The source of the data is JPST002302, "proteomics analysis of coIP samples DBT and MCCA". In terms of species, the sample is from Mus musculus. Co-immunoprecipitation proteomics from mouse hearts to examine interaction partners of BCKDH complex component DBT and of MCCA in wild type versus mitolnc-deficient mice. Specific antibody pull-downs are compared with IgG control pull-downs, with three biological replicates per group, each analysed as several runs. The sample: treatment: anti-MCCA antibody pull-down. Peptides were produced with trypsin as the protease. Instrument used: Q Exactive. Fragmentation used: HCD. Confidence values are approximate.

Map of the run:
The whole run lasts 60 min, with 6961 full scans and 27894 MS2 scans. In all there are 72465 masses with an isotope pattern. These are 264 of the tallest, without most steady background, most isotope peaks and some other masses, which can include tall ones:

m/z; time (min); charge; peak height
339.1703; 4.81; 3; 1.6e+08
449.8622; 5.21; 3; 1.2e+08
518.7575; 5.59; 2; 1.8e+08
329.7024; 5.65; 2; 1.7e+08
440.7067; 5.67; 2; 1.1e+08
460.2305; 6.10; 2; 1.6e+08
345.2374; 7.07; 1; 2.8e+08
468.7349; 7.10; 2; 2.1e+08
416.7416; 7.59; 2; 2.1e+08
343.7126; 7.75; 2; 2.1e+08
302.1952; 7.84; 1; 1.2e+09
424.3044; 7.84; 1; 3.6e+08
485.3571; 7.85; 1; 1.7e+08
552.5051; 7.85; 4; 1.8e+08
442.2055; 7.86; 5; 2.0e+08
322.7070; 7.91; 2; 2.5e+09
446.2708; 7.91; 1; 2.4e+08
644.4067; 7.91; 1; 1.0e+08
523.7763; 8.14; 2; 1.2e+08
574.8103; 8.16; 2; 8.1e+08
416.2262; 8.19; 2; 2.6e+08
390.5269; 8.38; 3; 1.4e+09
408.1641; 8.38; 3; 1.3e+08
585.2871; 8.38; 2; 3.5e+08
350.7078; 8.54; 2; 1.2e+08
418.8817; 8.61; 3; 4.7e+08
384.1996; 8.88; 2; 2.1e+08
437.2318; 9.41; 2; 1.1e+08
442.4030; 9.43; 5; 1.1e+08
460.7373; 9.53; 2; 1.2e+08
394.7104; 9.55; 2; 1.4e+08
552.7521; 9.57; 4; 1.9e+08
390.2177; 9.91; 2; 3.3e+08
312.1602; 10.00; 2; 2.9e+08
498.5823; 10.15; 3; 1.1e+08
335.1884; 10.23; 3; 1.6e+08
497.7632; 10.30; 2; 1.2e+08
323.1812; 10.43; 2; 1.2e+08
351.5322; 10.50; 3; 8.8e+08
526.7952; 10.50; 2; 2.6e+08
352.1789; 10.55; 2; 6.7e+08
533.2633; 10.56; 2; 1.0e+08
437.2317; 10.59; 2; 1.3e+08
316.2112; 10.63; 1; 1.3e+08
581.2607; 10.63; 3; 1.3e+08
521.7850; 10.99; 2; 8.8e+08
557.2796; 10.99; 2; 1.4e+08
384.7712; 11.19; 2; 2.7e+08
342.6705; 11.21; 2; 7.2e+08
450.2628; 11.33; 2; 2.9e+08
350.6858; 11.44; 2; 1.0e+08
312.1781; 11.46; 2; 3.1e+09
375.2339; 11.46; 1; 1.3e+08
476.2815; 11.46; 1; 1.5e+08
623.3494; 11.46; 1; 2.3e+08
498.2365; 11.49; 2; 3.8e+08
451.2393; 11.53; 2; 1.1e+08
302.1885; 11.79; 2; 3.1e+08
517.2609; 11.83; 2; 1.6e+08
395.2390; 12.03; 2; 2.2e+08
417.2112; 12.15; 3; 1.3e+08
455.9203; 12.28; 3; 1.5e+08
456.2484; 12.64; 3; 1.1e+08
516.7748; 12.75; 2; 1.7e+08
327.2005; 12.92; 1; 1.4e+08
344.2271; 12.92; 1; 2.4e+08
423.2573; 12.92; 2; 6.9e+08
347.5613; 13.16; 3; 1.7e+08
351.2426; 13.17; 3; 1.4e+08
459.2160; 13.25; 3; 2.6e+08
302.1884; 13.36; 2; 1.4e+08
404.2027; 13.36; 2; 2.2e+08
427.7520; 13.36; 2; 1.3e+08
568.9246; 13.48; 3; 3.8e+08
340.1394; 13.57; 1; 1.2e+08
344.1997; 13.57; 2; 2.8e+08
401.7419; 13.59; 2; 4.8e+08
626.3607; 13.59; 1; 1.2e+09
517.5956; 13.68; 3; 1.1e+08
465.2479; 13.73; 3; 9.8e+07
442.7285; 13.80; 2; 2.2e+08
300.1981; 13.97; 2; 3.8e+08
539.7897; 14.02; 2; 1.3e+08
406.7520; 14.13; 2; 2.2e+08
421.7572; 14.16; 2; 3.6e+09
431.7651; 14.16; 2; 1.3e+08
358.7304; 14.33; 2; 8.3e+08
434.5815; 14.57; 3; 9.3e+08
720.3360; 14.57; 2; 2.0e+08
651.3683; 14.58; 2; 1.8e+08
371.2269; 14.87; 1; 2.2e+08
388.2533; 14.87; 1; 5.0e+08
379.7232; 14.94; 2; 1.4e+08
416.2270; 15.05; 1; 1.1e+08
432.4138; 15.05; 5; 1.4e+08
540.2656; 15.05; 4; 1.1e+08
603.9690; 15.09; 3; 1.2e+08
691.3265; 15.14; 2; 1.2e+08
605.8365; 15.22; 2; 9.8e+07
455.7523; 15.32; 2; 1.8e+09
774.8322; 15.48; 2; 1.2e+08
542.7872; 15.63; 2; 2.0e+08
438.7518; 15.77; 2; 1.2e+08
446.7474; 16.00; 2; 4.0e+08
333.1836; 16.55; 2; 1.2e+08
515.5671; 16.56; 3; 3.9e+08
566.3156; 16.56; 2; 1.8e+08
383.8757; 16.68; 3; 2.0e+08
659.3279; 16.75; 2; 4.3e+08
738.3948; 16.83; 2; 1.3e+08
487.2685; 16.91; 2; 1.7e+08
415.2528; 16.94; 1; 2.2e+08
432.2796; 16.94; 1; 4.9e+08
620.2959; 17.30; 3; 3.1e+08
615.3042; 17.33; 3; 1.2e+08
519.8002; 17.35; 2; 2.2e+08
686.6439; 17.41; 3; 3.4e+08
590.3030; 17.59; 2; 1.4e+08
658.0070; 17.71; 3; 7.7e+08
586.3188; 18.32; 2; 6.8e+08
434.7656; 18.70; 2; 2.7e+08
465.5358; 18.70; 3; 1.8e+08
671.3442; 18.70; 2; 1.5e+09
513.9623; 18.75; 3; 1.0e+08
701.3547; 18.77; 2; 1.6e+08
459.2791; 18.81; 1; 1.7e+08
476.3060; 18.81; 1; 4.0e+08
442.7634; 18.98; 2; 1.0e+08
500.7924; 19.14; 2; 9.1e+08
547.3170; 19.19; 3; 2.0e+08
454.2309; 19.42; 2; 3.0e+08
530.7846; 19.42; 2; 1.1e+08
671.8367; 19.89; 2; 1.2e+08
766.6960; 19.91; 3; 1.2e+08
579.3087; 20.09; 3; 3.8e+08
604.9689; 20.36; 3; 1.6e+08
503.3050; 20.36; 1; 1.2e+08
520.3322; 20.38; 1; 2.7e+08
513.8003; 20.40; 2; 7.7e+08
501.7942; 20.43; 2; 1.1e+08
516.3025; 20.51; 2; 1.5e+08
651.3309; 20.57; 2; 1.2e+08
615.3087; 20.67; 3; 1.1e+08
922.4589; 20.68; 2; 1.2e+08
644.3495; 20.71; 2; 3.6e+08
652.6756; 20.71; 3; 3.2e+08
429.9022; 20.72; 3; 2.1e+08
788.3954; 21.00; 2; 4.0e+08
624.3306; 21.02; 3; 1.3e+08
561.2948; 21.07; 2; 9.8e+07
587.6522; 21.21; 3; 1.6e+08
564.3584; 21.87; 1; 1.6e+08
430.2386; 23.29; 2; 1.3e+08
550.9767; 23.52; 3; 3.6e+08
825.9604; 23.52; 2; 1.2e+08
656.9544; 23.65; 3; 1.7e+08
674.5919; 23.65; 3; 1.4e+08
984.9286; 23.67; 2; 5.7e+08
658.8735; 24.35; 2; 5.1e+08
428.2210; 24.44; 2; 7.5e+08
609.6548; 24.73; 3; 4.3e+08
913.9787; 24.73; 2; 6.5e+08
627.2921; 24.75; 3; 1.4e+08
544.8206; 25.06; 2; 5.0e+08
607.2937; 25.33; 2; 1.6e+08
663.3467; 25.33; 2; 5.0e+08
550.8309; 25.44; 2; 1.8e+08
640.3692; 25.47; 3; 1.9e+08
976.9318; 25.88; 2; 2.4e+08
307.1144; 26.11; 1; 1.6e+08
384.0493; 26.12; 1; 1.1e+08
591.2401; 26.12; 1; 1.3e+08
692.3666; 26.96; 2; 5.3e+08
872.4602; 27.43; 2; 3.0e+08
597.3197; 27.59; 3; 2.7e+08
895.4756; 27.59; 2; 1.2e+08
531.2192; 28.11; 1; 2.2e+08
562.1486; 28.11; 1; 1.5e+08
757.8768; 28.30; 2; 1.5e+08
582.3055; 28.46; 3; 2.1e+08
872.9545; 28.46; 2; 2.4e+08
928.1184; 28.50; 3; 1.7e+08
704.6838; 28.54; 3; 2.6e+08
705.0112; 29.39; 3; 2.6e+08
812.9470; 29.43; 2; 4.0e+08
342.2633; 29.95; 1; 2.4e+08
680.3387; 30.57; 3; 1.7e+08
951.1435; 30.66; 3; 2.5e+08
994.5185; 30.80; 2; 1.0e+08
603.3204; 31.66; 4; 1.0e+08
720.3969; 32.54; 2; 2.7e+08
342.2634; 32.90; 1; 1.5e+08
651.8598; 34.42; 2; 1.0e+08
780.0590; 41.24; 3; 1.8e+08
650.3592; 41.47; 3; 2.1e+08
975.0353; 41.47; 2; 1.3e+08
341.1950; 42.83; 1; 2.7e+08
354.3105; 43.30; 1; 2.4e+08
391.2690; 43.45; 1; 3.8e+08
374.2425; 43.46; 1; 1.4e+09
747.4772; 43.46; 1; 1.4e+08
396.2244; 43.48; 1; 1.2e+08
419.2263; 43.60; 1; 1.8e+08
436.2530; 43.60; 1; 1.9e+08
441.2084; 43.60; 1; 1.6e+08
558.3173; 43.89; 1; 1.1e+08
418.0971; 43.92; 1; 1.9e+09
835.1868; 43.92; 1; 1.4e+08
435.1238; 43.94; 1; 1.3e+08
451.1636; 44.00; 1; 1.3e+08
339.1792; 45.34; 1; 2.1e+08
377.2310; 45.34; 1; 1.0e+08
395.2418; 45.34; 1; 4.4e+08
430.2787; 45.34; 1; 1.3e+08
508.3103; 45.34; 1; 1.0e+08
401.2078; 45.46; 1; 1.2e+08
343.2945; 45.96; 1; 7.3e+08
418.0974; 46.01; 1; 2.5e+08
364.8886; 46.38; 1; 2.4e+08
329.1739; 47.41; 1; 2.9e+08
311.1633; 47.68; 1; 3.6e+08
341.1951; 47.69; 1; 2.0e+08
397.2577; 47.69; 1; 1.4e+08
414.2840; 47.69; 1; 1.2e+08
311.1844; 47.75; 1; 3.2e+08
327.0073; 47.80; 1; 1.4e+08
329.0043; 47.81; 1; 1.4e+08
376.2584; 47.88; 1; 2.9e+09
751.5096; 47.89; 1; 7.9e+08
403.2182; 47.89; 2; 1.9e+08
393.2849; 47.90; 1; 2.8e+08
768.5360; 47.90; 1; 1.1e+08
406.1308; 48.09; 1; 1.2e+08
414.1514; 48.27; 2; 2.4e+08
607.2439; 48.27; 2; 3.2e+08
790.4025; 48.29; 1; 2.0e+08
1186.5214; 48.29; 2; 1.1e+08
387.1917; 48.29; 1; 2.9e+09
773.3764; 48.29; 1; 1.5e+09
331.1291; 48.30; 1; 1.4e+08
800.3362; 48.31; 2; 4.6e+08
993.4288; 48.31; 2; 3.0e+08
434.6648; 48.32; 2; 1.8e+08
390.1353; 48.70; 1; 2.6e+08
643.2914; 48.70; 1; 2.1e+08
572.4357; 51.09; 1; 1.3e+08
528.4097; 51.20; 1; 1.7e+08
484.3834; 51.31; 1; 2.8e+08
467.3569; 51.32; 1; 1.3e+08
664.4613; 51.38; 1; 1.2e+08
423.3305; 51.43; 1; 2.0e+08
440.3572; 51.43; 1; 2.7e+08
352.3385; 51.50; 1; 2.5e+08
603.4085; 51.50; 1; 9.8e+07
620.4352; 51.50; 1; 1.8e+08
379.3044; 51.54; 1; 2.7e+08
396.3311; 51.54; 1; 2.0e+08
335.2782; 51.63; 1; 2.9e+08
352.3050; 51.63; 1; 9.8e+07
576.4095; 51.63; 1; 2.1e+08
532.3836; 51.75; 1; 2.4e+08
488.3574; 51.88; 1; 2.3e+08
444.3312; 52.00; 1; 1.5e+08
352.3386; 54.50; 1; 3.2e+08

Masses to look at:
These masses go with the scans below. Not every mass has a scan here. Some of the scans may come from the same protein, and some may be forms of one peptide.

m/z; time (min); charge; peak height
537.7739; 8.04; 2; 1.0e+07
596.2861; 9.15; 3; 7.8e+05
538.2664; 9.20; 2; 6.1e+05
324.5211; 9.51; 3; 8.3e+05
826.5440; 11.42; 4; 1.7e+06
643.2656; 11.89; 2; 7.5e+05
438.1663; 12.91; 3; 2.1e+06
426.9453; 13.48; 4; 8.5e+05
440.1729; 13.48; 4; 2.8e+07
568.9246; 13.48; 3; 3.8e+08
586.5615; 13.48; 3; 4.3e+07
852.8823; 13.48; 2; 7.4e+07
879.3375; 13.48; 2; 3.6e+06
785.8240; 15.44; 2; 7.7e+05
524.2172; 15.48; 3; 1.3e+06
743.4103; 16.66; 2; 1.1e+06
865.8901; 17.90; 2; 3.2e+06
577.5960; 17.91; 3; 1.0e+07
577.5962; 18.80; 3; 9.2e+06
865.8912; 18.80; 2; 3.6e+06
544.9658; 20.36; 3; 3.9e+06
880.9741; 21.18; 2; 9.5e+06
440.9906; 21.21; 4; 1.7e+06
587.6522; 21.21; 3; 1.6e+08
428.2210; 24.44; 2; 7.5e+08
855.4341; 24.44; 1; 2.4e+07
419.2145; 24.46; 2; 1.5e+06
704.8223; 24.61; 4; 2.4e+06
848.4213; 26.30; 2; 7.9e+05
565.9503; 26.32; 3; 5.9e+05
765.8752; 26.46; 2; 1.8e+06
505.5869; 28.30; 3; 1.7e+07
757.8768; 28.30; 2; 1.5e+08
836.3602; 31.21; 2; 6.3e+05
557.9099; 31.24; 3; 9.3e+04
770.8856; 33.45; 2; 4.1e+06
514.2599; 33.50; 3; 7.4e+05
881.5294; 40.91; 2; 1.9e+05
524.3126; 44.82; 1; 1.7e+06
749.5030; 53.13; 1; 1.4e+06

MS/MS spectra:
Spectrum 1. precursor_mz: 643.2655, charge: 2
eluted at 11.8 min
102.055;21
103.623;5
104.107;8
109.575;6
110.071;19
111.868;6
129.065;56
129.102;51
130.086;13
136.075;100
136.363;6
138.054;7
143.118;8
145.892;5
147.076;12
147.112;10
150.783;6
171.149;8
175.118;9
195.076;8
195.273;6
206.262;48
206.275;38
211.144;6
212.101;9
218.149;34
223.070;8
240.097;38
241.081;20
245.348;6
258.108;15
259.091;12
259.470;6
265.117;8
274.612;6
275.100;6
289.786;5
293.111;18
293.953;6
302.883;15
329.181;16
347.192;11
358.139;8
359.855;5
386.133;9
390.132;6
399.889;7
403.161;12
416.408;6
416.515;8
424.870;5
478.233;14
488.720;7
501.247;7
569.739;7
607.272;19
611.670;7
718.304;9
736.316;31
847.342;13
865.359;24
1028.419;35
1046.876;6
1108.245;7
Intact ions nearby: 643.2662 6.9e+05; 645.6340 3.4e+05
Top candidate: EQYEEEMEAK
Estimated confidence: confident, 99%
Alternative assignments: none found
Source protein: Myosin-6 (Myh6, Q02566)
Assigned peaks:
136.075	immonium Y
129.102	y1-H2O
240.097	b2-H2O
1028.419	y8
218.149	y2
736.316	y6
865.359	y7
102.055	a1
241.081	b2-NH3
607.272	y5
293.111	internal YE
329.181	y3-H2O
258.108	b2
478.233	y4
130.086	y1-NH3
847.342	y7-H2O
259.091	internal EE
403.161	b3-H2O
347.192	y3
147.112	y1
718.304	y6-H2O
265.117	internal YE-CO
569.739	y9-H2O^2+
275.100	internal YE-H2O
390.132	internal EEM

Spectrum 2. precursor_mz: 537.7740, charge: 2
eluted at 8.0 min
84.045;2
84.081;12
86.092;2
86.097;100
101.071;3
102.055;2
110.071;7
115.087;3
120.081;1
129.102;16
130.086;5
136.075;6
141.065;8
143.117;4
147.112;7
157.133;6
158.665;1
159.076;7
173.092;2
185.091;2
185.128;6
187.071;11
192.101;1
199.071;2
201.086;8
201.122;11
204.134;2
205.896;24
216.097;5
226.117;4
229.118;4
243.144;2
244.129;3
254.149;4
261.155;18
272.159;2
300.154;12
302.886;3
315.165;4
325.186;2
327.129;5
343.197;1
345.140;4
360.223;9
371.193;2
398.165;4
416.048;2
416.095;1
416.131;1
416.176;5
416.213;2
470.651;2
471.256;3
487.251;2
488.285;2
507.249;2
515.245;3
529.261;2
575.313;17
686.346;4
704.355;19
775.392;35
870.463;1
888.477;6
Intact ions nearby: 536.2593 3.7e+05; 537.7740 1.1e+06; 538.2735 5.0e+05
Top candidate: ADIAESQVNK
Estimated confidence: confident, 99%
Alternative assignments: none found
Source protein: Myosin-6 (Myh6, Q02566) (or a close relative)
Assigned peaks:
86.097	immonium L/I
775.392	y7
704.355	y6
261.155	y2
575.313	y5
129.102	y1-H2O
300.154	b3
84.081	immonium K-NH3
201.122	internal DI-CO
187.071	b2
360.223	y3
201.086	internal AE
159.076	a2
147.112	y1
888.477	y8
157.133	internal IA-CO
185.128	internal IA
216.097	internal SQ
416.176	internal AESQ
327.129	internal ESQ-H2O
130.086	y1-NH3
229.118	internal DI
345.140	internal ESQ
315.165	internal SQV
686.346	y6-H2O
101.071	immonium Q
244.129	y2-NH3
471.256	y4-NH3
173.092	internal AE-CO
84.045	immonium E-H2O
272.159	a3
371.193	b4
488.285	y4
243.144	y2-H2O
102.055	immonium E
529.261	parent-NH3^2+
870.463	y8-H2O
343.197	y3-NH3

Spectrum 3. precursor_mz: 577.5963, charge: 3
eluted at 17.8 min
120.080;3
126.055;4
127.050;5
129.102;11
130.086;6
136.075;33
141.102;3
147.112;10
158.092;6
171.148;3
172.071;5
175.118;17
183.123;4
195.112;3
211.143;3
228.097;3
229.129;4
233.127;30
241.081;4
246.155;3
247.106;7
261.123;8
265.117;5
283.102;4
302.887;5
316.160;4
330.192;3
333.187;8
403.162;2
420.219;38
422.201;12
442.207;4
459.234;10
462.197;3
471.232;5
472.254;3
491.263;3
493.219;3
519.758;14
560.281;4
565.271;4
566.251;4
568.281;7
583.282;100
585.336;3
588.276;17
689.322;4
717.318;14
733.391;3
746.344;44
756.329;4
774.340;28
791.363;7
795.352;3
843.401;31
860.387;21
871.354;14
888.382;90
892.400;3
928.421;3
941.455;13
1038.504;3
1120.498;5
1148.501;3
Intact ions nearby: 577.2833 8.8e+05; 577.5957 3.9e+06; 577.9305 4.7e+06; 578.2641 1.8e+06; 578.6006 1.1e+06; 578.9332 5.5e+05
Top candidate: [Delta:H(2)C(2)]-RFEEEGNPYYSSAR
Estimated confidence: fairly confident, 85%
Alternative assignments: none found
Source protein: Methylcrotonoyl-CoA carboxylase beta chain, mitochondrial (Mccc2, Q3ULD5)
Assigned peaks:
583.282	y5
888.382	b7
746.344	y6
420.219	y4
136.075	immonium Y
843.401	y7
233.127	internal PY-CO
774.340	b6
860.387	a7
175.118	y1
588.276	b4
717.318	b5
871.354	b7-NH3
422.201	y7^2+
459.234	b3
261.123	internal PY
333.187	y3
158.092	y1-NH3
1120.498	a9
172.071	internal GN
689.322	a5
565.271	y5-H2O
756.329	b6-H2O
183.123	b1
566.251	y5-NH3
229.129	y2-NH3
560.281	a4
316.160	y3-NH3
442.207	b3-NH3
1148.501	b9
493.219	b8^2+
120.080	immonium F
246.155	y2
330.192	b2

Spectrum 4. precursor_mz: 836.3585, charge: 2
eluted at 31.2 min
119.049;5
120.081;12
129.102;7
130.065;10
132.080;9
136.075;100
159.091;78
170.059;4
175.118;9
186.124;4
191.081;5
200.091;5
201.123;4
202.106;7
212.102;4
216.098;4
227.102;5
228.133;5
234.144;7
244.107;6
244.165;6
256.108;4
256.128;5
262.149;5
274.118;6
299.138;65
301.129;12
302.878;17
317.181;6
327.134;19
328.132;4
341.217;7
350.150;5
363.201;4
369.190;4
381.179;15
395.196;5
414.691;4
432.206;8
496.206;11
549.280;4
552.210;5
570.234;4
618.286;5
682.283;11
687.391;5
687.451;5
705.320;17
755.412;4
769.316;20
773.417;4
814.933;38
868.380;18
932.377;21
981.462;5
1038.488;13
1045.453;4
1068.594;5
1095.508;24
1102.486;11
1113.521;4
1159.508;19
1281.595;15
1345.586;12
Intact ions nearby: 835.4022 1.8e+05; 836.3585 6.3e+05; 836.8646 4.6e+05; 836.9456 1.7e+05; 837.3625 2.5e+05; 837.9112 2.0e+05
Top candidate: YYWGGLYSWDM[Oxidation]SK
Estimated confidence: confident, 99%
Alternative assignments: none found
Source protein: Fibrinogen beta chain (Fgb, Q8K0E8)
Assigned peaks:
136.075	immonium Y
159.091	immonium W
299.138	a2
1095.508	y10-CH4SO
932.377	y7
769.316	y6
327.134	b2
1159.508	y10
868.380	y7-CH4SO
705.320	y6-CH4SO
1281.595	y11-CH4SO
381.179	y3
1038.488	y9-CH4SO
1345.586	y11
301.129	internal WGG
496.206	y4
1102.486	y9
682.283	y5
432.206	y4-CH4SO
129.102	y1-H2O
234.144	y2
317.181	y3-CH4SO
274.118	internal SW
244.107	internal WG
618.286	y5-CH4SO
981.462	y8-CH4SO
552.210	internal YSWD
350.150	internal YW
228.133	internal GGL
570.234	b4
1045.453	y8
256.108	internal SW-H2O

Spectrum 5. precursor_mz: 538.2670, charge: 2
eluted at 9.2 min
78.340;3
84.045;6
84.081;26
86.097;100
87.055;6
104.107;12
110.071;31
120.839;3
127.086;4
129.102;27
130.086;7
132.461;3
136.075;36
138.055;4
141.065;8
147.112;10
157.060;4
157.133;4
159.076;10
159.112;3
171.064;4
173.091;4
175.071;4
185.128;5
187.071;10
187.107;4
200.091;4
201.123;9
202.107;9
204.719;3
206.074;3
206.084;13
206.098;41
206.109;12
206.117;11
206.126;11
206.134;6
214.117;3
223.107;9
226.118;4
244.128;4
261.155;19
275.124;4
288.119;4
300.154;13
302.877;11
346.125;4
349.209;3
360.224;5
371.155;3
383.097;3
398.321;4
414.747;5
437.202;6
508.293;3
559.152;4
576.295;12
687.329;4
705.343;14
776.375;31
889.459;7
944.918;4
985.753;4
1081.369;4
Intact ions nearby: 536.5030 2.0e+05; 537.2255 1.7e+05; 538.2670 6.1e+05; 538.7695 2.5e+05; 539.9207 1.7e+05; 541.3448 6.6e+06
Compared with scan 2, this peptide measures about 0.99 Da heavier. The peaks in common include that scan's b2, b3, y1, y2 and y3. Shifted by that mass: scan 2's y5 to 576.295, y6 to 705.343, y7 to 776.375, y8 to 889.459.
Top candidate: ADIAESQ[Deamidated]VNK
Estimated confidence: confident, 98%
Alternative assignments: none found
Source protein: Myosin-6 (Myh6, Q02566) (or a close relative)
Assigned peaks:
86.097	immonium L/I
776.375	y7
129.102	y1-H2O
84.081	immonium K-NH3
261.155	y2
705.343	y6
300.154	b3
576.295	y5
187.071	b2
159.076	a2
147.112	y1
130.086	y1-NH3
889.459	y8
84.045	immonium E-H2O
87.055	immonium N
360.224	y3
346.125	internal ESQ[Deamidated]
687.329	y6-H2O
244.128	y2-NH3
288.119	internal AES

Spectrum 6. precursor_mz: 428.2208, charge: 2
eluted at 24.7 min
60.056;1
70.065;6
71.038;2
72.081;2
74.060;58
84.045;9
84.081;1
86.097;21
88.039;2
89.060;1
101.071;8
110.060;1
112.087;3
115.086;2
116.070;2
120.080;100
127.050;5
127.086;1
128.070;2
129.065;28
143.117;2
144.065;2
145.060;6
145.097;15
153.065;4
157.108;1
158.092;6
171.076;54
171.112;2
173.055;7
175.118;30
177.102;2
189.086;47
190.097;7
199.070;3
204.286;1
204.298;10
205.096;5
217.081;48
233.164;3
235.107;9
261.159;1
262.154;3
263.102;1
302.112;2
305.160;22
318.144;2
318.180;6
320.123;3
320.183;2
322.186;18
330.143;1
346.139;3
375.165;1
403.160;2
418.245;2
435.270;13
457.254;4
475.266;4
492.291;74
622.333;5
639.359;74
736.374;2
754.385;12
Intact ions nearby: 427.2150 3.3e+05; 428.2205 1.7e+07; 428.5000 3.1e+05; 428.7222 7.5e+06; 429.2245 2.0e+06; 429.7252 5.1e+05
Top candidate: TDFGIFR
Estimated confidence: confident, 99%
Alternative assignments: none found
Source protein: Methylcrotonoyl-CoA carboxylase beta chain, mitochondrial (Mccc2, Q3ULD5)
Assigned peaks:
120.080	immonium F
639.359	y5
492.291	y4
74.060	a1
217.081	b2
189.086	a2
175.118	y1
305.160	y2-NH3
86.097	immonium L/I
322.186	y2
435.270	y3
754.385	y6
235.107	internal DF-CO
318.180	internal FGI
158.092	y1-NH3
205.096	internal FG
622.333	y5-NH3
475.266	y4-NH3
346.139	b3-H2O
199.070	b2-H2O
233.164	internal IF-CO
320.123	internal DFG
112.087	immonium R-NH3
177.102	internal FG-CO
736.374	y6-H2O
88.039	immonium D
143.117	internal GI-CO
171.112	internal GI
320.183	y5^2+
418.245	y3-NH3
403.160	b4-H2O
263.102	internal DF
261.159	internal IF
157.108	y1-H2O

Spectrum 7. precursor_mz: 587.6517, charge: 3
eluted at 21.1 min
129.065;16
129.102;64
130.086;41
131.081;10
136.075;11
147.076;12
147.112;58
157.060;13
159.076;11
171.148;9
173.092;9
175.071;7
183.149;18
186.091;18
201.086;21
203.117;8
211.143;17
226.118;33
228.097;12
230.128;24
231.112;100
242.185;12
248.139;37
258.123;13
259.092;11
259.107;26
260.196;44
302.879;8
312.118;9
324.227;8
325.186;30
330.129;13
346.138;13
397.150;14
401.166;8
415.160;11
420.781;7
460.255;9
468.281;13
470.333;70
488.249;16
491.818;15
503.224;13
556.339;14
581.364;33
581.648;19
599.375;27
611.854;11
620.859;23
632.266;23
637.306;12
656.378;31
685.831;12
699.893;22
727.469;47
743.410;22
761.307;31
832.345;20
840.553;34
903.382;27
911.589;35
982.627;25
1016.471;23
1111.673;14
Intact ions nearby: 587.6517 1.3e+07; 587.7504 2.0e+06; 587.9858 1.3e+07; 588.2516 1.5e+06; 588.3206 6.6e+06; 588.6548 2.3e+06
Top candidate: QFSSAEEAALKEPIIK
Estimated confidence: confident, 99%
Alternative assignments: none found
Source protein: Methylcrotonoyl-CoA carboxylase beta chain, mitochondrial (Mccc2, Q3ULD5)
Assigned peaks:
470.333	y4
129.102	y1-H2O
147.112	y1
727.469	y6
260.196	y2
130.086	y1-NH3
248.139	a2
911.589	y8
840.553	y7
581.364	y5-H2O
761.307	b7-H2O
656.378	y12^2+
599.375	y5
903.382	b9-H2O
259.107	b2-NH3
982.627	y9
620.859	y11^2+
632.266	b6-H2O
1016.471	b10-H2O
743.410	y14^2+
699.893	y13^2+
201.086	internal AE
832.345	b8-H2O
581.648	parent-H2O^3+
183.149	internal PI-CO
211.143	internal PI
491.818	y9^2+
1111.673	y10
556.339	y10^2+
157.060	internal SS-H2O
503.224	b5-H2O
346.138	b3-NH3
258.123	b2-H2O
468.281	internal LKEP
330.129	internal AEE
242.185	y2-H2O
147.076	internal SS-CO
637.306	b12-H2O^2+
685.831	b13-H2O^2+
159.076	internal SA
259.092	internal EE
611.854	y11-H2O^2+
131.081	internal SA-CO
312.118	internal AEE-H2O
173.092	internal AE-CO
324.227	internal PII
401.166	internal AEEA
175.071	internal SS
420.781	y7^2+

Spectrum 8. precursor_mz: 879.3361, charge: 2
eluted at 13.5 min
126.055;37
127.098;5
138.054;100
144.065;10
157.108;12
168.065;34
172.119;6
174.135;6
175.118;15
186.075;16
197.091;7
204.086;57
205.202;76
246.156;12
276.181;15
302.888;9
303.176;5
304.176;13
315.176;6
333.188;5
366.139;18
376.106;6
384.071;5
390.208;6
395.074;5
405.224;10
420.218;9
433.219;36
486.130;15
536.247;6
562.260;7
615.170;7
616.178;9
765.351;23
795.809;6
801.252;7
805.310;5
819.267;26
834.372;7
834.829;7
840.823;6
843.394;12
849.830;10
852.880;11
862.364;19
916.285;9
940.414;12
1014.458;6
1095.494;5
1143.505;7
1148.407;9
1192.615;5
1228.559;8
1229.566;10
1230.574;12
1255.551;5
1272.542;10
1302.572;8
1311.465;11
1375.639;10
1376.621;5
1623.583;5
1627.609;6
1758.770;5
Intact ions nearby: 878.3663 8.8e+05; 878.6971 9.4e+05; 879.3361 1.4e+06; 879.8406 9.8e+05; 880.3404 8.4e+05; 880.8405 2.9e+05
Compared with scan 3, this peptide measures about 26.89 Da heavier. Shared peaks include that scan's y1, y2, y3, y4 and y7. Shifted by that mass: scan 3's b3 to 486.130, b4 to 615.170.
Top candidate: RFEEEGNPYYSSAR and an iron(III) ion in place of three protons (+52.911 Da), position not fixed by the fragments
Estimated confidence: fairly confident, 90%
Alternative assignments: none found
Source protein: Methylcrotonoyl-CoA carboxylase beta chain, mitochondrial (Mccc2, Q3ULD5)
Assigned peaks:
175.118	y1
276.181	a2
486.130	b3
304.176	b2
246.156	y2
843.394	y7
157.108	y1-H2O
940.414	y8-NH3
1272.542	y11
420.218	y4
1143.505	y10
615.170	b4
1014.458	y9
315.176	y3-H2O
333.188	y3

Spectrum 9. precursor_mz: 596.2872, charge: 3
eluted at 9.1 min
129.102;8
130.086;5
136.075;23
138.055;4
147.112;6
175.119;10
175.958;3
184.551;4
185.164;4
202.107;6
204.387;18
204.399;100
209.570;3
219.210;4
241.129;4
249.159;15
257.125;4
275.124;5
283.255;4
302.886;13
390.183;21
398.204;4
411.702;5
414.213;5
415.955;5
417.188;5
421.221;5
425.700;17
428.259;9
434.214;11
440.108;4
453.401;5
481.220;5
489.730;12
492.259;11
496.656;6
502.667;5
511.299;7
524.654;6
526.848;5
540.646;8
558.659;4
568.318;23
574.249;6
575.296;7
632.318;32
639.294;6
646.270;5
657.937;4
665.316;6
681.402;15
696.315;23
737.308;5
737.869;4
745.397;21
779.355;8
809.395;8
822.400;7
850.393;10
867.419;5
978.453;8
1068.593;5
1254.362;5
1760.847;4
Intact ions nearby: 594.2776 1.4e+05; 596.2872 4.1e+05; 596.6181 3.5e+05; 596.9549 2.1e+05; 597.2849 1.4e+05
Top candidate: LYHHNNAQLGM[Oxidation]AVM[Oxidation]R
Estimated confidence: confident, 99%
Alternative assignments: none found
Source protein: Histone-lysine N-methyltransferase Smyd1 (Smyd1, P97443)
Assigned peaks:
632.318	y6-CH4SO
136.075	immonium Y
696.315	y6
745.397	y7-CH4SO
390.183	b6^2+
425.700	b7^2+
249.159	a2
489.730	b8^2+
492.259	y4
175.119	y1
850.393	b7
428.259	y4-CH4SO
779.355	b6
809.395	y7
978.453	b8
822.400	a7
575.296	y5-CH4SO
639.294	y5
665.316	b5
421.221	y3
481.220	b8-NH3^2+
417.188	b7-NH3^2+
414.213	b3

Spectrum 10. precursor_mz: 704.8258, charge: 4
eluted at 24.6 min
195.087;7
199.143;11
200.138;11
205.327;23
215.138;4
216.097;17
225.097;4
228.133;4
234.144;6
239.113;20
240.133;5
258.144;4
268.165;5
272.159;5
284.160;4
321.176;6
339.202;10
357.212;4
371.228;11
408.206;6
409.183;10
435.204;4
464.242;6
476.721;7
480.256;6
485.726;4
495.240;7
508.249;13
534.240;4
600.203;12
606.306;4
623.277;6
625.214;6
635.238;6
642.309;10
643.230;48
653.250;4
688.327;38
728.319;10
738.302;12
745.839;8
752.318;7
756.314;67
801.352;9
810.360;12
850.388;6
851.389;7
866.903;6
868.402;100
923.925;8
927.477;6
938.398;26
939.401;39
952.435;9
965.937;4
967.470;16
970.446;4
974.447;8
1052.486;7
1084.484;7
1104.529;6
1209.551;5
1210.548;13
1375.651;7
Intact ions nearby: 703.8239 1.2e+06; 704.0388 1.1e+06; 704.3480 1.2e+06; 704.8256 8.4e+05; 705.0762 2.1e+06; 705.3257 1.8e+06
Top candidate: THSDSDILTNIEDPSSHVPEFSSSSK
Estimated confidence: confident, 99%
Alternative assignments: none found
Source protein: Fibrinogen alpha chain (Fga, E9PV24)
Assigned peaks:
868.402	y8
756.314	b7
643.230	b6
688.327	y13^2+
239.113	b2
216.097	internal TN
967.470	y9
508.249	internal PSSHV
738.302	b7-H2O
810.360	y15^2+
200.138	internal NI-CO
728.319	a7
409.183	internal PSSH
642.309	y6
952.435	b9-H2O
801.352	y15-H2O^2+
745.839	y14^2+
974.447	y18^2+
923.925	y17^2+
851.389	b8-H2O
1084.484	b10
495.240	y5
1375.651	y13
476.721	b9-H2O^2+
866.903	y16^2+
625.214	b6-H2O
408.206	y4
234.144	y2
850.388	y8-H2O
1104.529	y10
321.176	y3
228.133	internal NI
215.138	internal LT
435.204	b8^2+
485.726	b9^2+
970.446	b9
965.937	b18-H2O^2+
225.097	internal HS

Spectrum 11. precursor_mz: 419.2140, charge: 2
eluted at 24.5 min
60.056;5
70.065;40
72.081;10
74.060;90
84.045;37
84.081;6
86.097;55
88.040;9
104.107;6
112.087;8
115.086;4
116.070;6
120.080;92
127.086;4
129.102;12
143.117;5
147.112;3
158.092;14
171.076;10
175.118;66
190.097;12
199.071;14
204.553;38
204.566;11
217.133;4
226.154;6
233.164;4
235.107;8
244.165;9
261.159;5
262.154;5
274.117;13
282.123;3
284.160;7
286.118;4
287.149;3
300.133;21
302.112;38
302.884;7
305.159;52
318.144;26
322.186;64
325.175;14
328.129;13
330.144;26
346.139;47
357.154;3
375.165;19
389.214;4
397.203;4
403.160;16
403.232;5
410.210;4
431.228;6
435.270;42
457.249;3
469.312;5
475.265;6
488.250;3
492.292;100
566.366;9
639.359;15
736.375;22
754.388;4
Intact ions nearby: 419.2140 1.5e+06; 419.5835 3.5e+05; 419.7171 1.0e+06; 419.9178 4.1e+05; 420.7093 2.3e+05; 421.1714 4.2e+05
Top candidate: T[Dehydrated]DFGIFR
Estimated confidence: tentative, 45%
Alternative assignments: TD[Dehydrated]FGIFR - tentative, 40%
The fragments leave the site open.
Source protein: Methylcrotonoyl-CoA carboxylase beta chain, mitochondrial (Mccc2, Q3ULD5)
Assigned peaks (best match):
492.292	y4
120.080	immonium F
175.118	y1
322.186	y2
86.097	immonium L/I
305.159	y2-NH3
346.139	b3
435.270	y3
318.144	a3
736.375	y6-H2O
375.165	a4
403.160	b4
639.359	y5
158.092	y1-NH3
199.071	b2
328.129	b3-H2O
171.076	a2
88.040	immonium D
112.087	immonium R-NH3
475.265	y4-NH3
261.159	internal IF
410.210	parent-H2O^2+
754.388	y6
233.164	internal IF-CO

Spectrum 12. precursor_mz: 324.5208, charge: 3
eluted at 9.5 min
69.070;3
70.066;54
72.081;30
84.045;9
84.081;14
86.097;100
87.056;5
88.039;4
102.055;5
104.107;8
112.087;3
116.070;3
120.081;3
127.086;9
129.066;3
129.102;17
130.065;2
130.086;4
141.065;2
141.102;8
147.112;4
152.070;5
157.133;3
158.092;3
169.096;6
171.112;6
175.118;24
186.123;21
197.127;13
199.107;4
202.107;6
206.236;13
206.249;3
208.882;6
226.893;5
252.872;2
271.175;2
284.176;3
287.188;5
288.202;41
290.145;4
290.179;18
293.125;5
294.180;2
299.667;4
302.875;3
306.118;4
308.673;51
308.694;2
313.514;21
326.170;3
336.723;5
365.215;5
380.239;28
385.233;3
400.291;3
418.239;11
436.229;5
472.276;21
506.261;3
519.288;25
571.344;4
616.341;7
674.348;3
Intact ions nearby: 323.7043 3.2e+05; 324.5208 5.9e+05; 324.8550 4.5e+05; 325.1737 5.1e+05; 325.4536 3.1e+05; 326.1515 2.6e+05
Top candidate: ELLPTKDR
Estimated confidence: fairly confident, 95%
Alternative assignments: none found
Source protein: Fibrinogen alpha chain (Fga, E9PV24)
Assigned peaks:
86.097	immonium L/I
70.066	immonium P
308.673	y5^2+
519.288	y4
175.118	y1
84.081	immonium K-NH3
418.239	y3
84.045	immonium E-H2O
616.341	y5
171.112	internal PT-CO
365.215	y6^2+
102.055	a1
88.039	immonium D
290.145	y2
299.667	y5-H2O^2+
199.107	internal PT
158.092	y1-NH3
112.087	immonium R-NH3

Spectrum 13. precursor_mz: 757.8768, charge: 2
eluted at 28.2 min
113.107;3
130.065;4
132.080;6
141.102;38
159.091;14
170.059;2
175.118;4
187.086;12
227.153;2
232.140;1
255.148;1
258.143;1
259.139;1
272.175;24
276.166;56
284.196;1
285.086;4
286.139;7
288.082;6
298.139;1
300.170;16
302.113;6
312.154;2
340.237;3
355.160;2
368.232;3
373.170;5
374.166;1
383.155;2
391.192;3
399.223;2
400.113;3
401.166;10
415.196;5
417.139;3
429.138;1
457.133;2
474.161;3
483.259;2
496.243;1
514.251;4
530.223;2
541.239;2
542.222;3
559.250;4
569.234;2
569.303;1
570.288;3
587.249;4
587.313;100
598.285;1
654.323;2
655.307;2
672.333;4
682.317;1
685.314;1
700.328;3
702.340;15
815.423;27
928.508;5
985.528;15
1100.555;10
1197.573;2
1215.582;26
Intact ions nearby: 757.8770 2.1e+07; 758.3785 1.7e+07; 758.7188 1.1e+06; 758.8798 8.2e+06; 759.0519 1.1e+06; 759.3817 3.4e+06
Top candidate: LWDDGIIDPVDTR
Estimated confidence: confident, 99%
Alternative assignments: none found
Source protein: Methylcrotonoyl-CoA carboxylase beta chain, mitochondrial (Mccc2, Q3ULD5)
Assigned peaks:
587.313	y5
276.166	y2
815.423	y7
1215.582	y11
272.175	a2
300.170	b2
702.340	y6
985.528	y9
159.091	immonium W
1100.555	y10
401.166	internal DDGI
286.139	internal DGI
288.082	internal DDG
302.113	internal WD
415.196	b3
928.508	y8
672.333	a6
175.118	y1
559.250	a5
587.249	b5
417.139	internal WDD
391.192	y3
700.328	b6
570.288	y5-NH3
474.161	internal WDDG
569.234	b5-H2O
530.223	b4
399.223	internal DGII
312.154	internal DPV
1197.573	y11-H2O
685.314	y6-NH3
374.166	y3-NH3
682.317	b6-H2O
259.139	y2-NH3
569.303	y5-H2O
284.196	internal GII

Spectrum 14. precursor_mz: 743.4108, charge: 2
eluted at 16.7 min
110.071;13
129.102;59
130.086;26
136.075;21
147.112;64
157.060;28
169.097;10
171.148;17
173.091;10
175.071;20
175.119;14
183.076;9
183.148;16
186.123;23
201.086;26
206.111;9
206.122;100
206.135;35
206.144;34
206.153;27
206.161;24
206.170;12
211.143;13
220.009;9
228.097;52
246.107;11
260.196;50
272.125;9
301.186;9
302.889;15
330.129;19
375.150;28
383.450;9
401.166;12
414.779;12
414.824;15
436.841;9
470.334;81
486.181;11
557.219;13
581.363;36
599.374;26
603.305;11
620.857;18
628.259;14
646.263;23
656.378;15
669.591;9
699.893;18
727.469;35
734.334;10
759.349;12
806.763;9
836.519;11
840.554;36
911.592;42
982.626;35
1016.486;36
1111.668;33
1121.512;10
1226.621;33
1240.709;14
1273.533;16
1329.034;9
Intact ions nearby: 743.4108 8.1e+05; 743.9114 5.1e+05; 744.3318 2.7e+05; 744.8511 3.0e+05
Relative to scan 7, this peptide measures about 275.13 Da lighter. Recurring here: scan 7's y6, y7, y8, y9, y10, y11^2+, y12^2+ and y13^2+.
Top candidate: SSAEEAALKEPIIK
Estimated confidence: confident, 99%
Alternative assignments: none found
Source protein: Methylcrotonoyl-CoA carboxylase beta chain, mitochondrial (Mccc2, Q3ULD5)
Assigned peaks:
470.334	y4
147.112	y1
129.102	y1-H2O
228.097	b3-H2O
260.196	y2
911.592	y8
1016.486	b10
581.363	y5-H2O
840.554	y7
727.469	y6
982.626	y9
1226.621	b12
1111.668	y10
157.060	b2-H2O
375.150	b4
599.374	y5
130.086	y1-NH3
201.086	internal AE
646.263	b7
175.071	b2
330.129	internal AEE
620.857	y11^2+
699.893	y13^2+
183.148	internal PI-CO
656.378	y12^2+
1240.709	y11
628.259	b7-H2O
211.143	internal PI
557.219	b6-H2O
759.349	b8
401.166	internal AEEA
486.181	b5-H2O
246.107	b3
173.091	internal AE-CO
272.125	internal EAA
183.076	internal AE-H2O

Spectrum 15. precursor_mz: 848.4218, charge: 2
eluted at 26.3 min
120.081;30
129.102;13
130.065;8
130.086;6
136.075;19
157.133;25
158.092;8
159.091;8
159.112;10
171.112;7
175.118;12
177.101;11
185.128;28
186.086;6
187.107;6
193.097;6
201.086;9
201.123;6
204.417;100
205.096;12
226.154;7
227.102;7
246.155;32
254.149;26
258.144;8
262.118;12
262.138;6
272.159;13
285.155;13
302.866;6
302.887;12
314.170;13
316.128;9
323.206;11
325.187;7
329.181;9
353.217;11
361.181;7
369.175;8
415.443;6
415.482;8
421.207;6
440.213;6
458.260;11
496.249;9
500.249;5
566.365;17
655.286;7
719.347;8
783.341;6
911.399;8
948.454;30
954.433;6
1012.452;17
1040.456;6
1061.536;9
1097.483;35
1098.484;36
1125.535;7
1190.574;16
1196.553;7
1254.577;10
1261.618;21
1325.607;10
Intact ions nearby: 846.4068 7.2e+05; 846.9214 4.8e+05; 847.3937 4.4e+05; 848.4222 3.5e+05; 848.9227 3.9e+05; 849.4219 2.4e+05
Top candidate: ALSVAELTQQM[Oxidation]FDAR
Estimated confidence: confident, 99%
Alternative assignments: none found
Source protein: Tubulin beta-1 chain (Tubb1, A2AQ07)
Assigned peaks:
246.155	y2
120.081	immonium F
948.454	y8-CH4SO
185.128	b2
254.149	b3-H2O
157.133	a2
1261.618	y11-CH4SO
1012.452	y8
1190.574	y10-CH4SO
272.159	b3
314.170	internal AEL
175.118	y1
353.217	b4-H2O
1254.577	y10
1325.607	y11
1061.536	y9-CH4SO
719.347	y6-CH4SO
911.399	y7
158.092	y1-NH3
258.144	internal SVA
655.286	y5
1125.535	y9
361.181	y3
783.341	y6

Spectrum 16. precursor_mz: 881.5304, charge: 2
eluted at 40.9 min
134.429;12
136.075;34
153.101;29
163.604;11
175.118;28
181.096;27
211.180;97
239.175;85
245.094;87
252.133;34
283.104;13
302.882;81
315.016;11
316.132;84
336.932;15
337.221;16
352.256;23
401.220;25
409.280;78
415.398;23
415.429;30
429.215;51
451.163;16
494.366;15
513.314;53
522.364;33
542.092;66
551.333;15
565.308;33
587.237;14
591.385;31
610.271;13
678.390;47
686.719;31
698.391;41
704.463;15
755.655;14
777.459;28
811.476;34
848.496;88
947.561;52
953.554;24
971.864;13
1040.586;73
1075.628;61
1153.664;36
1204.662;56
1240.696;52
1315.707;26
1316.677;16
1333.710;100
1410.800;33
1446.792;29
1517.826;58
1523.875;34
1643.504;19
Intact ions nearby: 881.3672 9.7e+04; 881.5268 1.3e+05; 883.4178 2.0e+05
Top candidate: [Delta:H(2)C(2)]-LVLGLSLSAALNAPIQR
Estimated confidence: fairly confident, 85%
Alternative assignments: none found
Source protein: Methylcrotonoyl-CoA carboxylase beta chain, mitochondrial (Mccc2, Q3ULD5)
Assigned peaks:
211.180	a2
239.175	b2
409.280	b4
1040.586	y10
513.314	y4
1240.696	y12
698.391	y6
1153.664	y11
811.476	y7
1523.875	y15
522.364	b5
1410.800	y14
591.385	b6-H2O
175.118	y1
953.554	y9
352.256	b3
494.366	a5
704.463	b7-H2O

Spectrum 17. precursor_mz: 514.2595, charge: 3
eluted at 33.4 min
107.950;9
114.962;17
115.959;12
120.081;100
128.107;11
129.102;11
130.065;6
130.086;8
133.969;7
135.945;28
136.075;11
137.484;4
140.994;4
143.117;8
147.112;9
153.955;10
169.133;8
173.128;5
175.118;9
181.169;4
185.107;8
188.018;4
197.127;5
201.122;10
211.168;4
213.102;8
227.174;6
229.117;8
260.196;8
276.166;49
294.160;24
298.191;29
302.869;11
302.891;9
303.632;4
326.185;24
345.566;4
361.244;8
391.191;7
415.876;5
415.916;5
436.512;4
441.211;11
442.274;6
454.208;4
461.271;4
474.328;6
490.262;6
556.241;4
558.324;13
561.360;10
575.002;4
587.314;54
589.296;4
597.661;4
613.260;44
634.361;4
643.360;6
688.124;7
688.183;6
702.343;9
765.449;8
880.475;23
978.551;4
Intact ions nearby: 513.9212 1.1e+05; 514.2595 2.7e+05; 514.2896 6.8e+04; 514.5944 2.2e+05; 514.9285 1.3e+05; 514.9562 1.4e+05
Relative to scan 13, the neutral mass is about 26.02 Da heavier. Recurring here: scan 13's y1, y2, y3, y5 and y6. Moved by the same mass: that scan's b2 to 326.185, b3 to 441.211, b4 to 556.241, b5 to 613.260.
Top candidate: [Delta:H(2)C(2)]-LWDDGIIDPVDTR
Estimated confidence: fairly confident, 90%
Alternative assignments: none found
Source protein: Methylcrotonoyl-CoA carboxylase beta chain, mitochondrial (Mccc2, Q3ULD5)
Assigned peaks:
587.314	y5
276.166	y2
613.260	b5
298.191	a2
294.160	y5^2+
326.185	b2
441.211	b3
175.118	y1
702.343	y6
391.191	y3
490.262	y4
556.241	b4

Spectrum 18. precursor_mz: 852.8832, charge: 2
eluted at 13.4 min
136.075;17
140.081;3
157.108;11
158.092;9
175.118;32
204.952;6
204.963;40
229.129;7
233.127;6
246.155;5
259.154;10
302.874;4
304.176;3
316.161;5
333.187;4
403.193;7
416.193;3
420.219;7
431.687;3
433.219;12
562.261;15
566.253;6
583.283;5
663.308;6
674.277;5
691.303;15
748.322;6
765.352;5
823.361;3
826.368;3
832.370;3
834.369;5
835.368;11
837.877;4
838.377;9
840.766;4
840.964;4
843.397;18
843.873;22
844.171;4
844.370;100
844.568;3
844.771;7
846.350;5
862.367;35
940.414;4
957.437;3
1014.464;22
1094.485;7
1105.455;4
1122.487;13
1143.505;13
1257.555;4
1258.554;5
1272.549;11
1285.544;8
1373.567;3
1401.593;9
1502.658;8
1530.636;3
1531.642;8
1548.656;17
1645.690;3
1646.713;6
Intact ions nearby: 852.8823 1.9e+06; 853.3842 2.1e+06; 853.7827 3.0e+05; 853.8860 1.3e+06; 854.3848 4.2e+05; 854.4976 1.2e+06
Against scan 3, this peptide measures about 26.02 Da lighter. Recurring here: scan 3's y1, y2, y3, y4, y5 and y7. Shifted by that mass: scan 3's b2 to 304.176, b3 to 433.219, b4 to 562.261, b5 to 691.303, b6 to 748.322.
Top candidate: RFEEEGNPYYSSAR
Estimated confidence: confident, 99%
Alternative assignments: none found
Source protein: Methylcrotonoyl-CoA carboxylase beta chain, mitochondrial (Mccc2, Q3ULD5)
Assigned peaks:
844.370	parent-NH3^2+
862.367	b7
175.118	y1
843.873	parent-H2O^2+
1014.464	y9
843.397	y7
1548.656	y13
136.075	immonium Y
691.303	b5
562.261	b4
1143.505	y10
1122.487	b9
433.219	b3
157.108	y1-H2O
1272.549	y11
1401.593	y12
158.092	y1-NH3
1502.658	a13
1285.544	b10
1531.642	y13-NH3
403.193	y4-NH3
229.129	y2-NH3
1094.485	a9
420.219	y4
663.308	a5
748.322	b6
566.253	y5-NH3
316.161	y3-NH3
583.283	y5
674.277	b5-NH3
1258.554	a10 isotope
246.155	y2
834.369	a7
1257.555	a10
333.187	y3
1105.455	b9-NH3
940.414	y8-NH3
1530.636	b13
431.687	b7^2+
826.368	y7-NH3
304.176	b2
957.437	y8
416.193	b3-NH3

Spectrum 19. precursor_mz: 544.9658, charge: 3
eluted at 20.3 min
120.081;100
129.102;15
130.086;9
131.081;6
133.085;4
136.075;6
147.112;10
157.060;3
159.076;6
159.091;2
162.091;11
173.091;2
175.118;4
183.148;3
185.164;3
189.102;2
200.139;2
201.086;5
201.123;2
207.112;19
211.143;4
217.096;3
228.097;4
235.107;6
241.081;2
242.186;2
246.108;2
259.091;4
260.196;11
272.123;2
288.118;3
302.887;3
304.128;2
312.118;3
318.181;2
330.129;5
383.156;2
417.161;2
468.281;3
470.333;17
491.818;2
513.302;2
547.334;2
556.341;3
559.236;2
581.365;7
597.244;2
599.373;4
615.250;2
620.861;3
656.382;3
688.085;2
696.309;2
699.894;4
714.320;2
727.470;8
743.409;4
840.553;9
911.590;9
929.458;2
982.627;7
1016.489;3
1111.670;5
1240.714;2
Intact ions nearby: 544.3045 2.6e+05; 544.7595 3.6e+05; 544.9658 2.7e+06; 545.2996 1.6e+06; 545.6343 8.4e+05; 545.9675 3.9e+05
Relative to scan 7, this peptide measures about 128.06 Da lighter. The peaks in common include that scan's y9, y9^2+, y10, y10^2+, y11^2+, y12^2+, y13^2+ and y14^2+.
Top candidate: FSSAEEAALKEPIIK
Estimated confidence: confident, 99%
Alternative assignments: none found
Source protein: Methylcrotonoyl-CoA carboxylase beta chain, mitochondrial (Mccc2, Q3ULD5)
Assigned peaks:
120.081	immonium F
207.112	a2
470.333	y4
129.102	y1-H2O
260.196	y2
147.112	y1
840.553	y7
130.086	y1-NH3
911.590	y8
727.470	y6
982.627	y9
581.365	y5-H2O
235.107	b2
159.076	internal SA
131.081	internal SA-CO
201.086	internal AE
330.129	internal AEE
1111.670	y10
699.894	y13^2+
228.097	internal SSA-H2O
743.409	y14^2+
259.091	internal EE
599.373	y5
211.143	internal PI
656.382	y12^2+
217.096	b2-H2O
556.341	y10^2+
183.148	internal PI-CO
620.861	y11^2+
288.118	internal SAE
468.281	internal LKEP
312.118	internal AEE-H2O
547.334	y10-H2O^2+
173.091	internal AE-CO
491.818	y9^2+
242.186	y2-H2O
246.108	internal SSA
241.081	internal EE-H2O
417.161	internal SAEE
1240.714	y11
272.123	internal EAA
304.128	b3-H2O

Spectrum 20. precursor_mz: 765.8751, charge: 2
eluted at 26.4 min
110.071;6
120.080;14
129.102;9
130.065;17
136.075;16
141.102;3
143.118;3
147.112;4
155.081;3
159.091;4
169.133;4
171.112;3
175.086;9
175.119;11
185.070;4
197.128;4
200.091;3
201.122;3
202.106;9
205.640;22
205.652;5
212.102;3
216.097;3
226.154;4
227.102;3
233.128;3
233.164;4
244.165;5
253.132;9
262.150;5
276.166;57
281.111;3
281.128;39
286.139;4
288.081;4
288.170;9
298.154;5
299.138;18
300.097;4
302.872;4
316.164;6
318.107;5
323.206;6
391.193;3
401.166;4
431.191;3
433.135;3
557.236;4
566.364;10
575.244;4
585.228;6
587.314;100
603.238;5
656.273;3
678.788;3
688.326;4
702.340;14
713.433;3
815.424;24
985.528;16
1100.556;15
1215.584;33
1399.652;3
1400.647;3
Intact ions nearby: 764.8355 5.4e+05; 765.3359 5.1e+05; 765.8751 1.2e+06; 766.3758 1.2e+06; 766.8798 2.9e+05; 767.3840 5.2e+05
Against scan 13, this peptide measures about 16.00 Da heavier. Recurring here: that scan's y2, y3, y5, y6, y7, y9, y10 and y11. Moved by the same mass: scan 13's b2 to 316.164, b3 to 431.191, b5 to 603.238.
Top candidate: LW[Oxidation]DDGIIDPVDTR
Estimated confidence: leaning, 75%
Alternative assignments: none found
Source protein: Methylcrotonoyl-CoA carboxylase beta chain, mitochondrial (Mccc2, Q3ULD5), if the peptide is right
Assigned peaks:
587.314	y5
276.166	y2
1215.584	y11
815.424	y7
985.528	y9
1100.556	y10
702.340	y6
175.119	y1
288.170	a2
316.164	b2
585.228	b5-H2O
318.107	internal W[Oxidation]D
603.238	b5
298.154	b2-H2O
159.091	immonium W
288.081	internal DDG
401.166	internal DDGI
286.139	internal DGI
197.128	internal PV
169.133	internal PV-CO
575.244	a5
431.191	b3
143.118	internal GI-CO
1400.647	y12-H2O isotope
433.135	internal W[Oxidation]DD
391.193	y3
1399.652	y12-H2O
171.112	internal GI

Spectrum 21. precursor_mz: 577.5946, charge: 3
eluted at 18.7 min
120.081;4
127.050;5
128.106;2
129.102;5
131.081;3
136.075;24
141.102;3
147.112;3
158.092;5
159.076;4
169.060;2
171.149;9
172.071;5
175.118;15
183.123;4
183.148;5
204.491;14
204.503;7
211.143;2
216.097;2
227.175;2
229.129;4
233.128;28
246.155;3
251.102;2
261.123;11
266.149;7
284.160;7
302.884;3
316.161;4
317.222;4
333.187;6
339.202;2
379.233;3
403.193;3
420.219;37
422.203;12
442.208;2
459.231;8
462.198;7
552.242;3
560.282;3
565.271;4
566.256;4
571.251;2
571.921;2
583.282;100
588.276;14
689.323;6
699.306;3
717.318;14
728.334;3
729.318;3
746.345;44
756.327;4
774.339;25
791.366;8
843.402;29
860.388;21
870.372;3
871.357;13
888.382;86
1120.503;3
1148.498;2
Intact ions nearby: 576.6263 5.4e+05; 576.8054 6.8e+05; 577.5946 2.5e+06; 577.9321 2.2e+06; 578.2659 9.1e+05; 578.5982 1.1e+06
Same precursor as scan 3. The peaks in common include that scan's y1, y2, y3, y4, y5, y6, y7 and y7^2+.
Top candidate: [Delta:H(2)C(2)]-RFEEEGNPYYSSAR
Estimated confidence: fairly confident, 90%
Alternative assignments: none found
Source protein: Methylcrotonoyl-CoA carboxylase beta chain, mitochondrial (Mccc2, Q3ULD5)
Assigned peaks:
583.282	y5
888.382	b7
746.345	y6
420.219	y4
843.402	y7
233.128	internal PY-CO
774.339	b6
136.075	immonium Y
860.388	a7
175.118	y1
588.276	b4
717.318	b5
871.357	b7-NH3
422.203	y7^2+
261.123	internal PY
459.231	b3
333.187	y3
689.323	a5
158.092	y1-NH3
172.071	internal GN
566.256	y5-NH3
229.129	y2-NH3
159.076	internal SA
120.081	immonium F
756.327	b6-H2O
565.271	y5-H2O
183.123	b1
316.161	y3-NH3
1120.503	a9
403.193	y4-NH3
131.081	internal SA-CO
246.155	y2
560.282	a4
699.306	b5-H2O
729.318	y6-NH3
728.334	y6-H2O
870.372	b7-H2O
571.921	parent-NH3^3+
1148.498	b9
571.251	b4-NH3
251.102	internal YS
442.208	b3-NH3

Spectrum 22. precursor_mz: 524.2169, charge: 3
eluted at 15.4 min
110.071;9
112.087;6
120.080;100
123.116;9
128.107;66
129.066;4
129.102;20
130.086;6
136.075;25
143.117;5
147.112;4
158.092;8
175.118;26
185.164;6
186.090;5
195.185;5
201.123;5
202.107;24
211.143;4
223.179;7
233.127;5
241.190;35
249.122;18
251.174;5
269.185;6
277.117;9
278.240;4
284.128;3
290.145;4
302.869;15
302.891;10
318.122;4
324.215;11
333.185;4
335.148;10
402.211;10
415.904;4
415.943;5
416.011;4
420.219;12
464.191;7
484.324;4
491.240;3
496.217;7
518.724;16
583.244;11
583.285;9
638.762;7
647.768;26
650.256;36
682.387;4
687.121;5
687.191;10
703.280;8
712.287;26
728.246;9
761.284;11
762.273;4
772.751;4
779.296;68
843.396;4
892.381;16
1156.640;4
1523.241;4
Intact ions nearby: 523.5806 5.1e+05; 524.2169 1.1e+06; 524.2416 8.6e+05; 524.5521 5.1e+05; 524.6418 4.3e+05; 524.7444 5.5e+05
Relative to scan 18, the neutral mass is about 134.12 Da lighter. Shared peaks include scan 18's y1, y3, y4, y5 and y7. Shifted by that mass: that scan's b7 to 728.246 (b6 here).
Top candidate: FEEEGNPYYSSAR, carrying a sodium ion in place of a proton (+21.982 Da) at an undetermined site
Estimated confidence: fairly confident, 90%
Alternative assignments: none found
Source protein: Methylcrotonoyl-CoA carboxylase beta chain, mitochondrial (Mccc2, Q3ULD5)
Assigned peaks:
120.080	immonium F
712.287	y12^2+
175.118	y1
647.768	y11^2+
136.075	immonium Y
249.122	a2
420.219	y4
583.244	y10^2+
402.211	y4-H2O
728.246	b6
277.117	b2
583.285	y5
703.280	y12-H2O^2+
158.092	y1-NH3
638.762	y11-H2O^2+
112.087	immonium R-NH3
843.396	y7
333.185	y3

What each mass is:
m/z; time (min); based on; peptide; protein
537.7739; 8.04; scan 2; ADIAESQVNK; Myh6 (or a close relative)
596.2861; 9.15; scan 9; LYHHNNAQLGM[Oxidation]AVM[Oxidation]R; Smyd1
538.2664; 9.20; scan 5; ADIAESQ[Deamidated]VNK; Myh6 (or a close relative)
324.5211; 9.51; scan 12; ELLPTKDR; Fga
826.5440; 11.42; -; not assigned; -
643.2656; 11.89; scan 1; EQYEEEMEAK; Myh6
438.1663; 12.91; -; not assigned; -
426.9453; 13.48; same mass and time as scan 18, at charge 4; RFEEEGNPYYSSAR; Mccc2
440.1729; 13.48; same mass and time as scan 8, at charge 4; RFEEEGNPYYSSAR and an iron(III) ion in place of three protons (+52.911 Da), position not fixed by the fragments; Mccc2
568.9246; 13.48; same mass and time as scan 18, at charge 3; RFEEEGNPYYSSAR; Mccc2
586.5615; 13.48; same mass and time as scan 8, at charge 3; RFEEEGNPYYSSAR with an iron(III) ion in place of three protons (+52.911 Da); the site is not settled; Mccc2
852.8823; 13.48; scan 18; RFEEEGNPYYSSAR; Mccc2
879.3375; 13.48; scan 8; RFEEEGNPYYSSAR plus an iron(III) ion in place of three protons (+52.911 Da), site not determined; Mccc2
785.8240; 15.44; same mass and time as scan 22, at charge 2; FEEEGNPYYSSAR plus a sodium ion in place of a proton (+21.982 Da), site not determined; Mccc2
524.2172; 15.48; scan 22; FEEEGNPYYSSAR plus a sodium ion in place of a proton (+21.982 Da), site not determined; Mccc2
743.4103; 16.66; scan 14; SSAEEAALKEPIIK; Mccc2
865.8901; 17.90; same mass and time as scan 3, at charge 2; [Delta:H(2)C(2)]-RFEEEGNPYYSSAR; Mccc2
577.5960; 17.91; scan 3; [Delta:H(2)C(2)]-RFEEEGNPYYSSAR; Mccc2
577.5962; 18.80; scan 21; [Delta:H(2)C(2)]-RFEEEGNPYYSSAR; Mccc2
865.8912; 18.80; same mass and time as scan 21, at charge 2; [Delta:H(2)C(2)]-RFEEEGNPYYSSAR; Mccc2
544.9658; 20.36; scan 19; FSSAEEAALKEPIIK; Mccc2
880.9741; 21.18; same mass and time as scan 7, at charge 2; QFSSAEEAALKEPIIK; Mccc2
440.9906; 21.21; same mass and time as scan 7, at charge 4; QFSSAEEAALKEPIIK; Mccc2
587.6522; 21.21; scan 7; QFSSAEEAALKEPIIK; Mccc2
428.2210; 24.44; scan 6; TDFGIFR; Mccc2
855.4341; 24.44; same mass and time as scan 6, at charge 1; TDFGIFR; Mccc2
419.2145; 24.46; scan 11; T[Dehydrated]DFGIFR (site uncertain); Mccc2
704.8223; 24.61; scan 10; THSDSDILTNIEDPSSHVPEFSSSSK; Fga
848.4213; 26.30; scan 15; ALSVAELTQQM[Oxidation]FDAR; Tubb1
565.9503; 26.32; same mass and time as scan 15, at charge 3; ALSVAELTQQM[Oxidation]FDAR; Tubb1
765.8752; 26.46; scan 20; LW[Oxidation]DDGIIDPVDTR (uncertain); Mccc2, if the peptide is right
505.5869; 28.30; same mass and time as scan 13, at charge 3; LWDDGIIDPVDTR; Mccc2
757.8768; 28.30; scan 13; LWDDGIIDPVDTR; Mccc2
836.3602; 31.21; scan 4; YYWGGLYSWDM[Oxidation]SK; Fgb
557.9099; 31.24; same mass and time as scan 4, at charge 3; YYWGGLYSWDM[Oxidation]SK; Fgb
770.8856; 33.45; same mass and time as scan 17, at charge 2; [Delta:H(2)C(2)]-LWDDGIIDPVDTR; Mccc2
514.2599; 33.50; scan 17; [Delta:H(2)C(2)]-LWDDGIIDPVDTR; Mccc2
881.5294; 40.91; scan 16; [Delta:H(2)C(2)]-LVLGLSLSAALNAPIQR; Mccc2
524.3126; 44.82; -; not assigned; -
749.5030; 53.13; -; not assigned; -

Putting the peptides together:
- Scans 1, 2 and 5: 2 peptides of Myosin-6 (Myh6, Q02566). These scans cover residues 1347-1356 and 1912-1921 of its 1938 residues. 1 of the peptides could also come from a close relative.
- Scans 3, 6, 7, 8, 11, 13, 14, 16, 17, 18, 19, 21 and 22: 8 peptides of Methylcrotonoyl-CoA carboxylase beta chain, mitochondrial (Mccc2, Q3ULD5). These scans cover residues 496-562 of its 563 residues. Scan 20 may belong here too.
- Scans 10 and 12: 2 peptides of Fibrinogen alpha chain (Fga, E9PV24). These scans cover residues 212-219 and 486-511 of its 789 residues.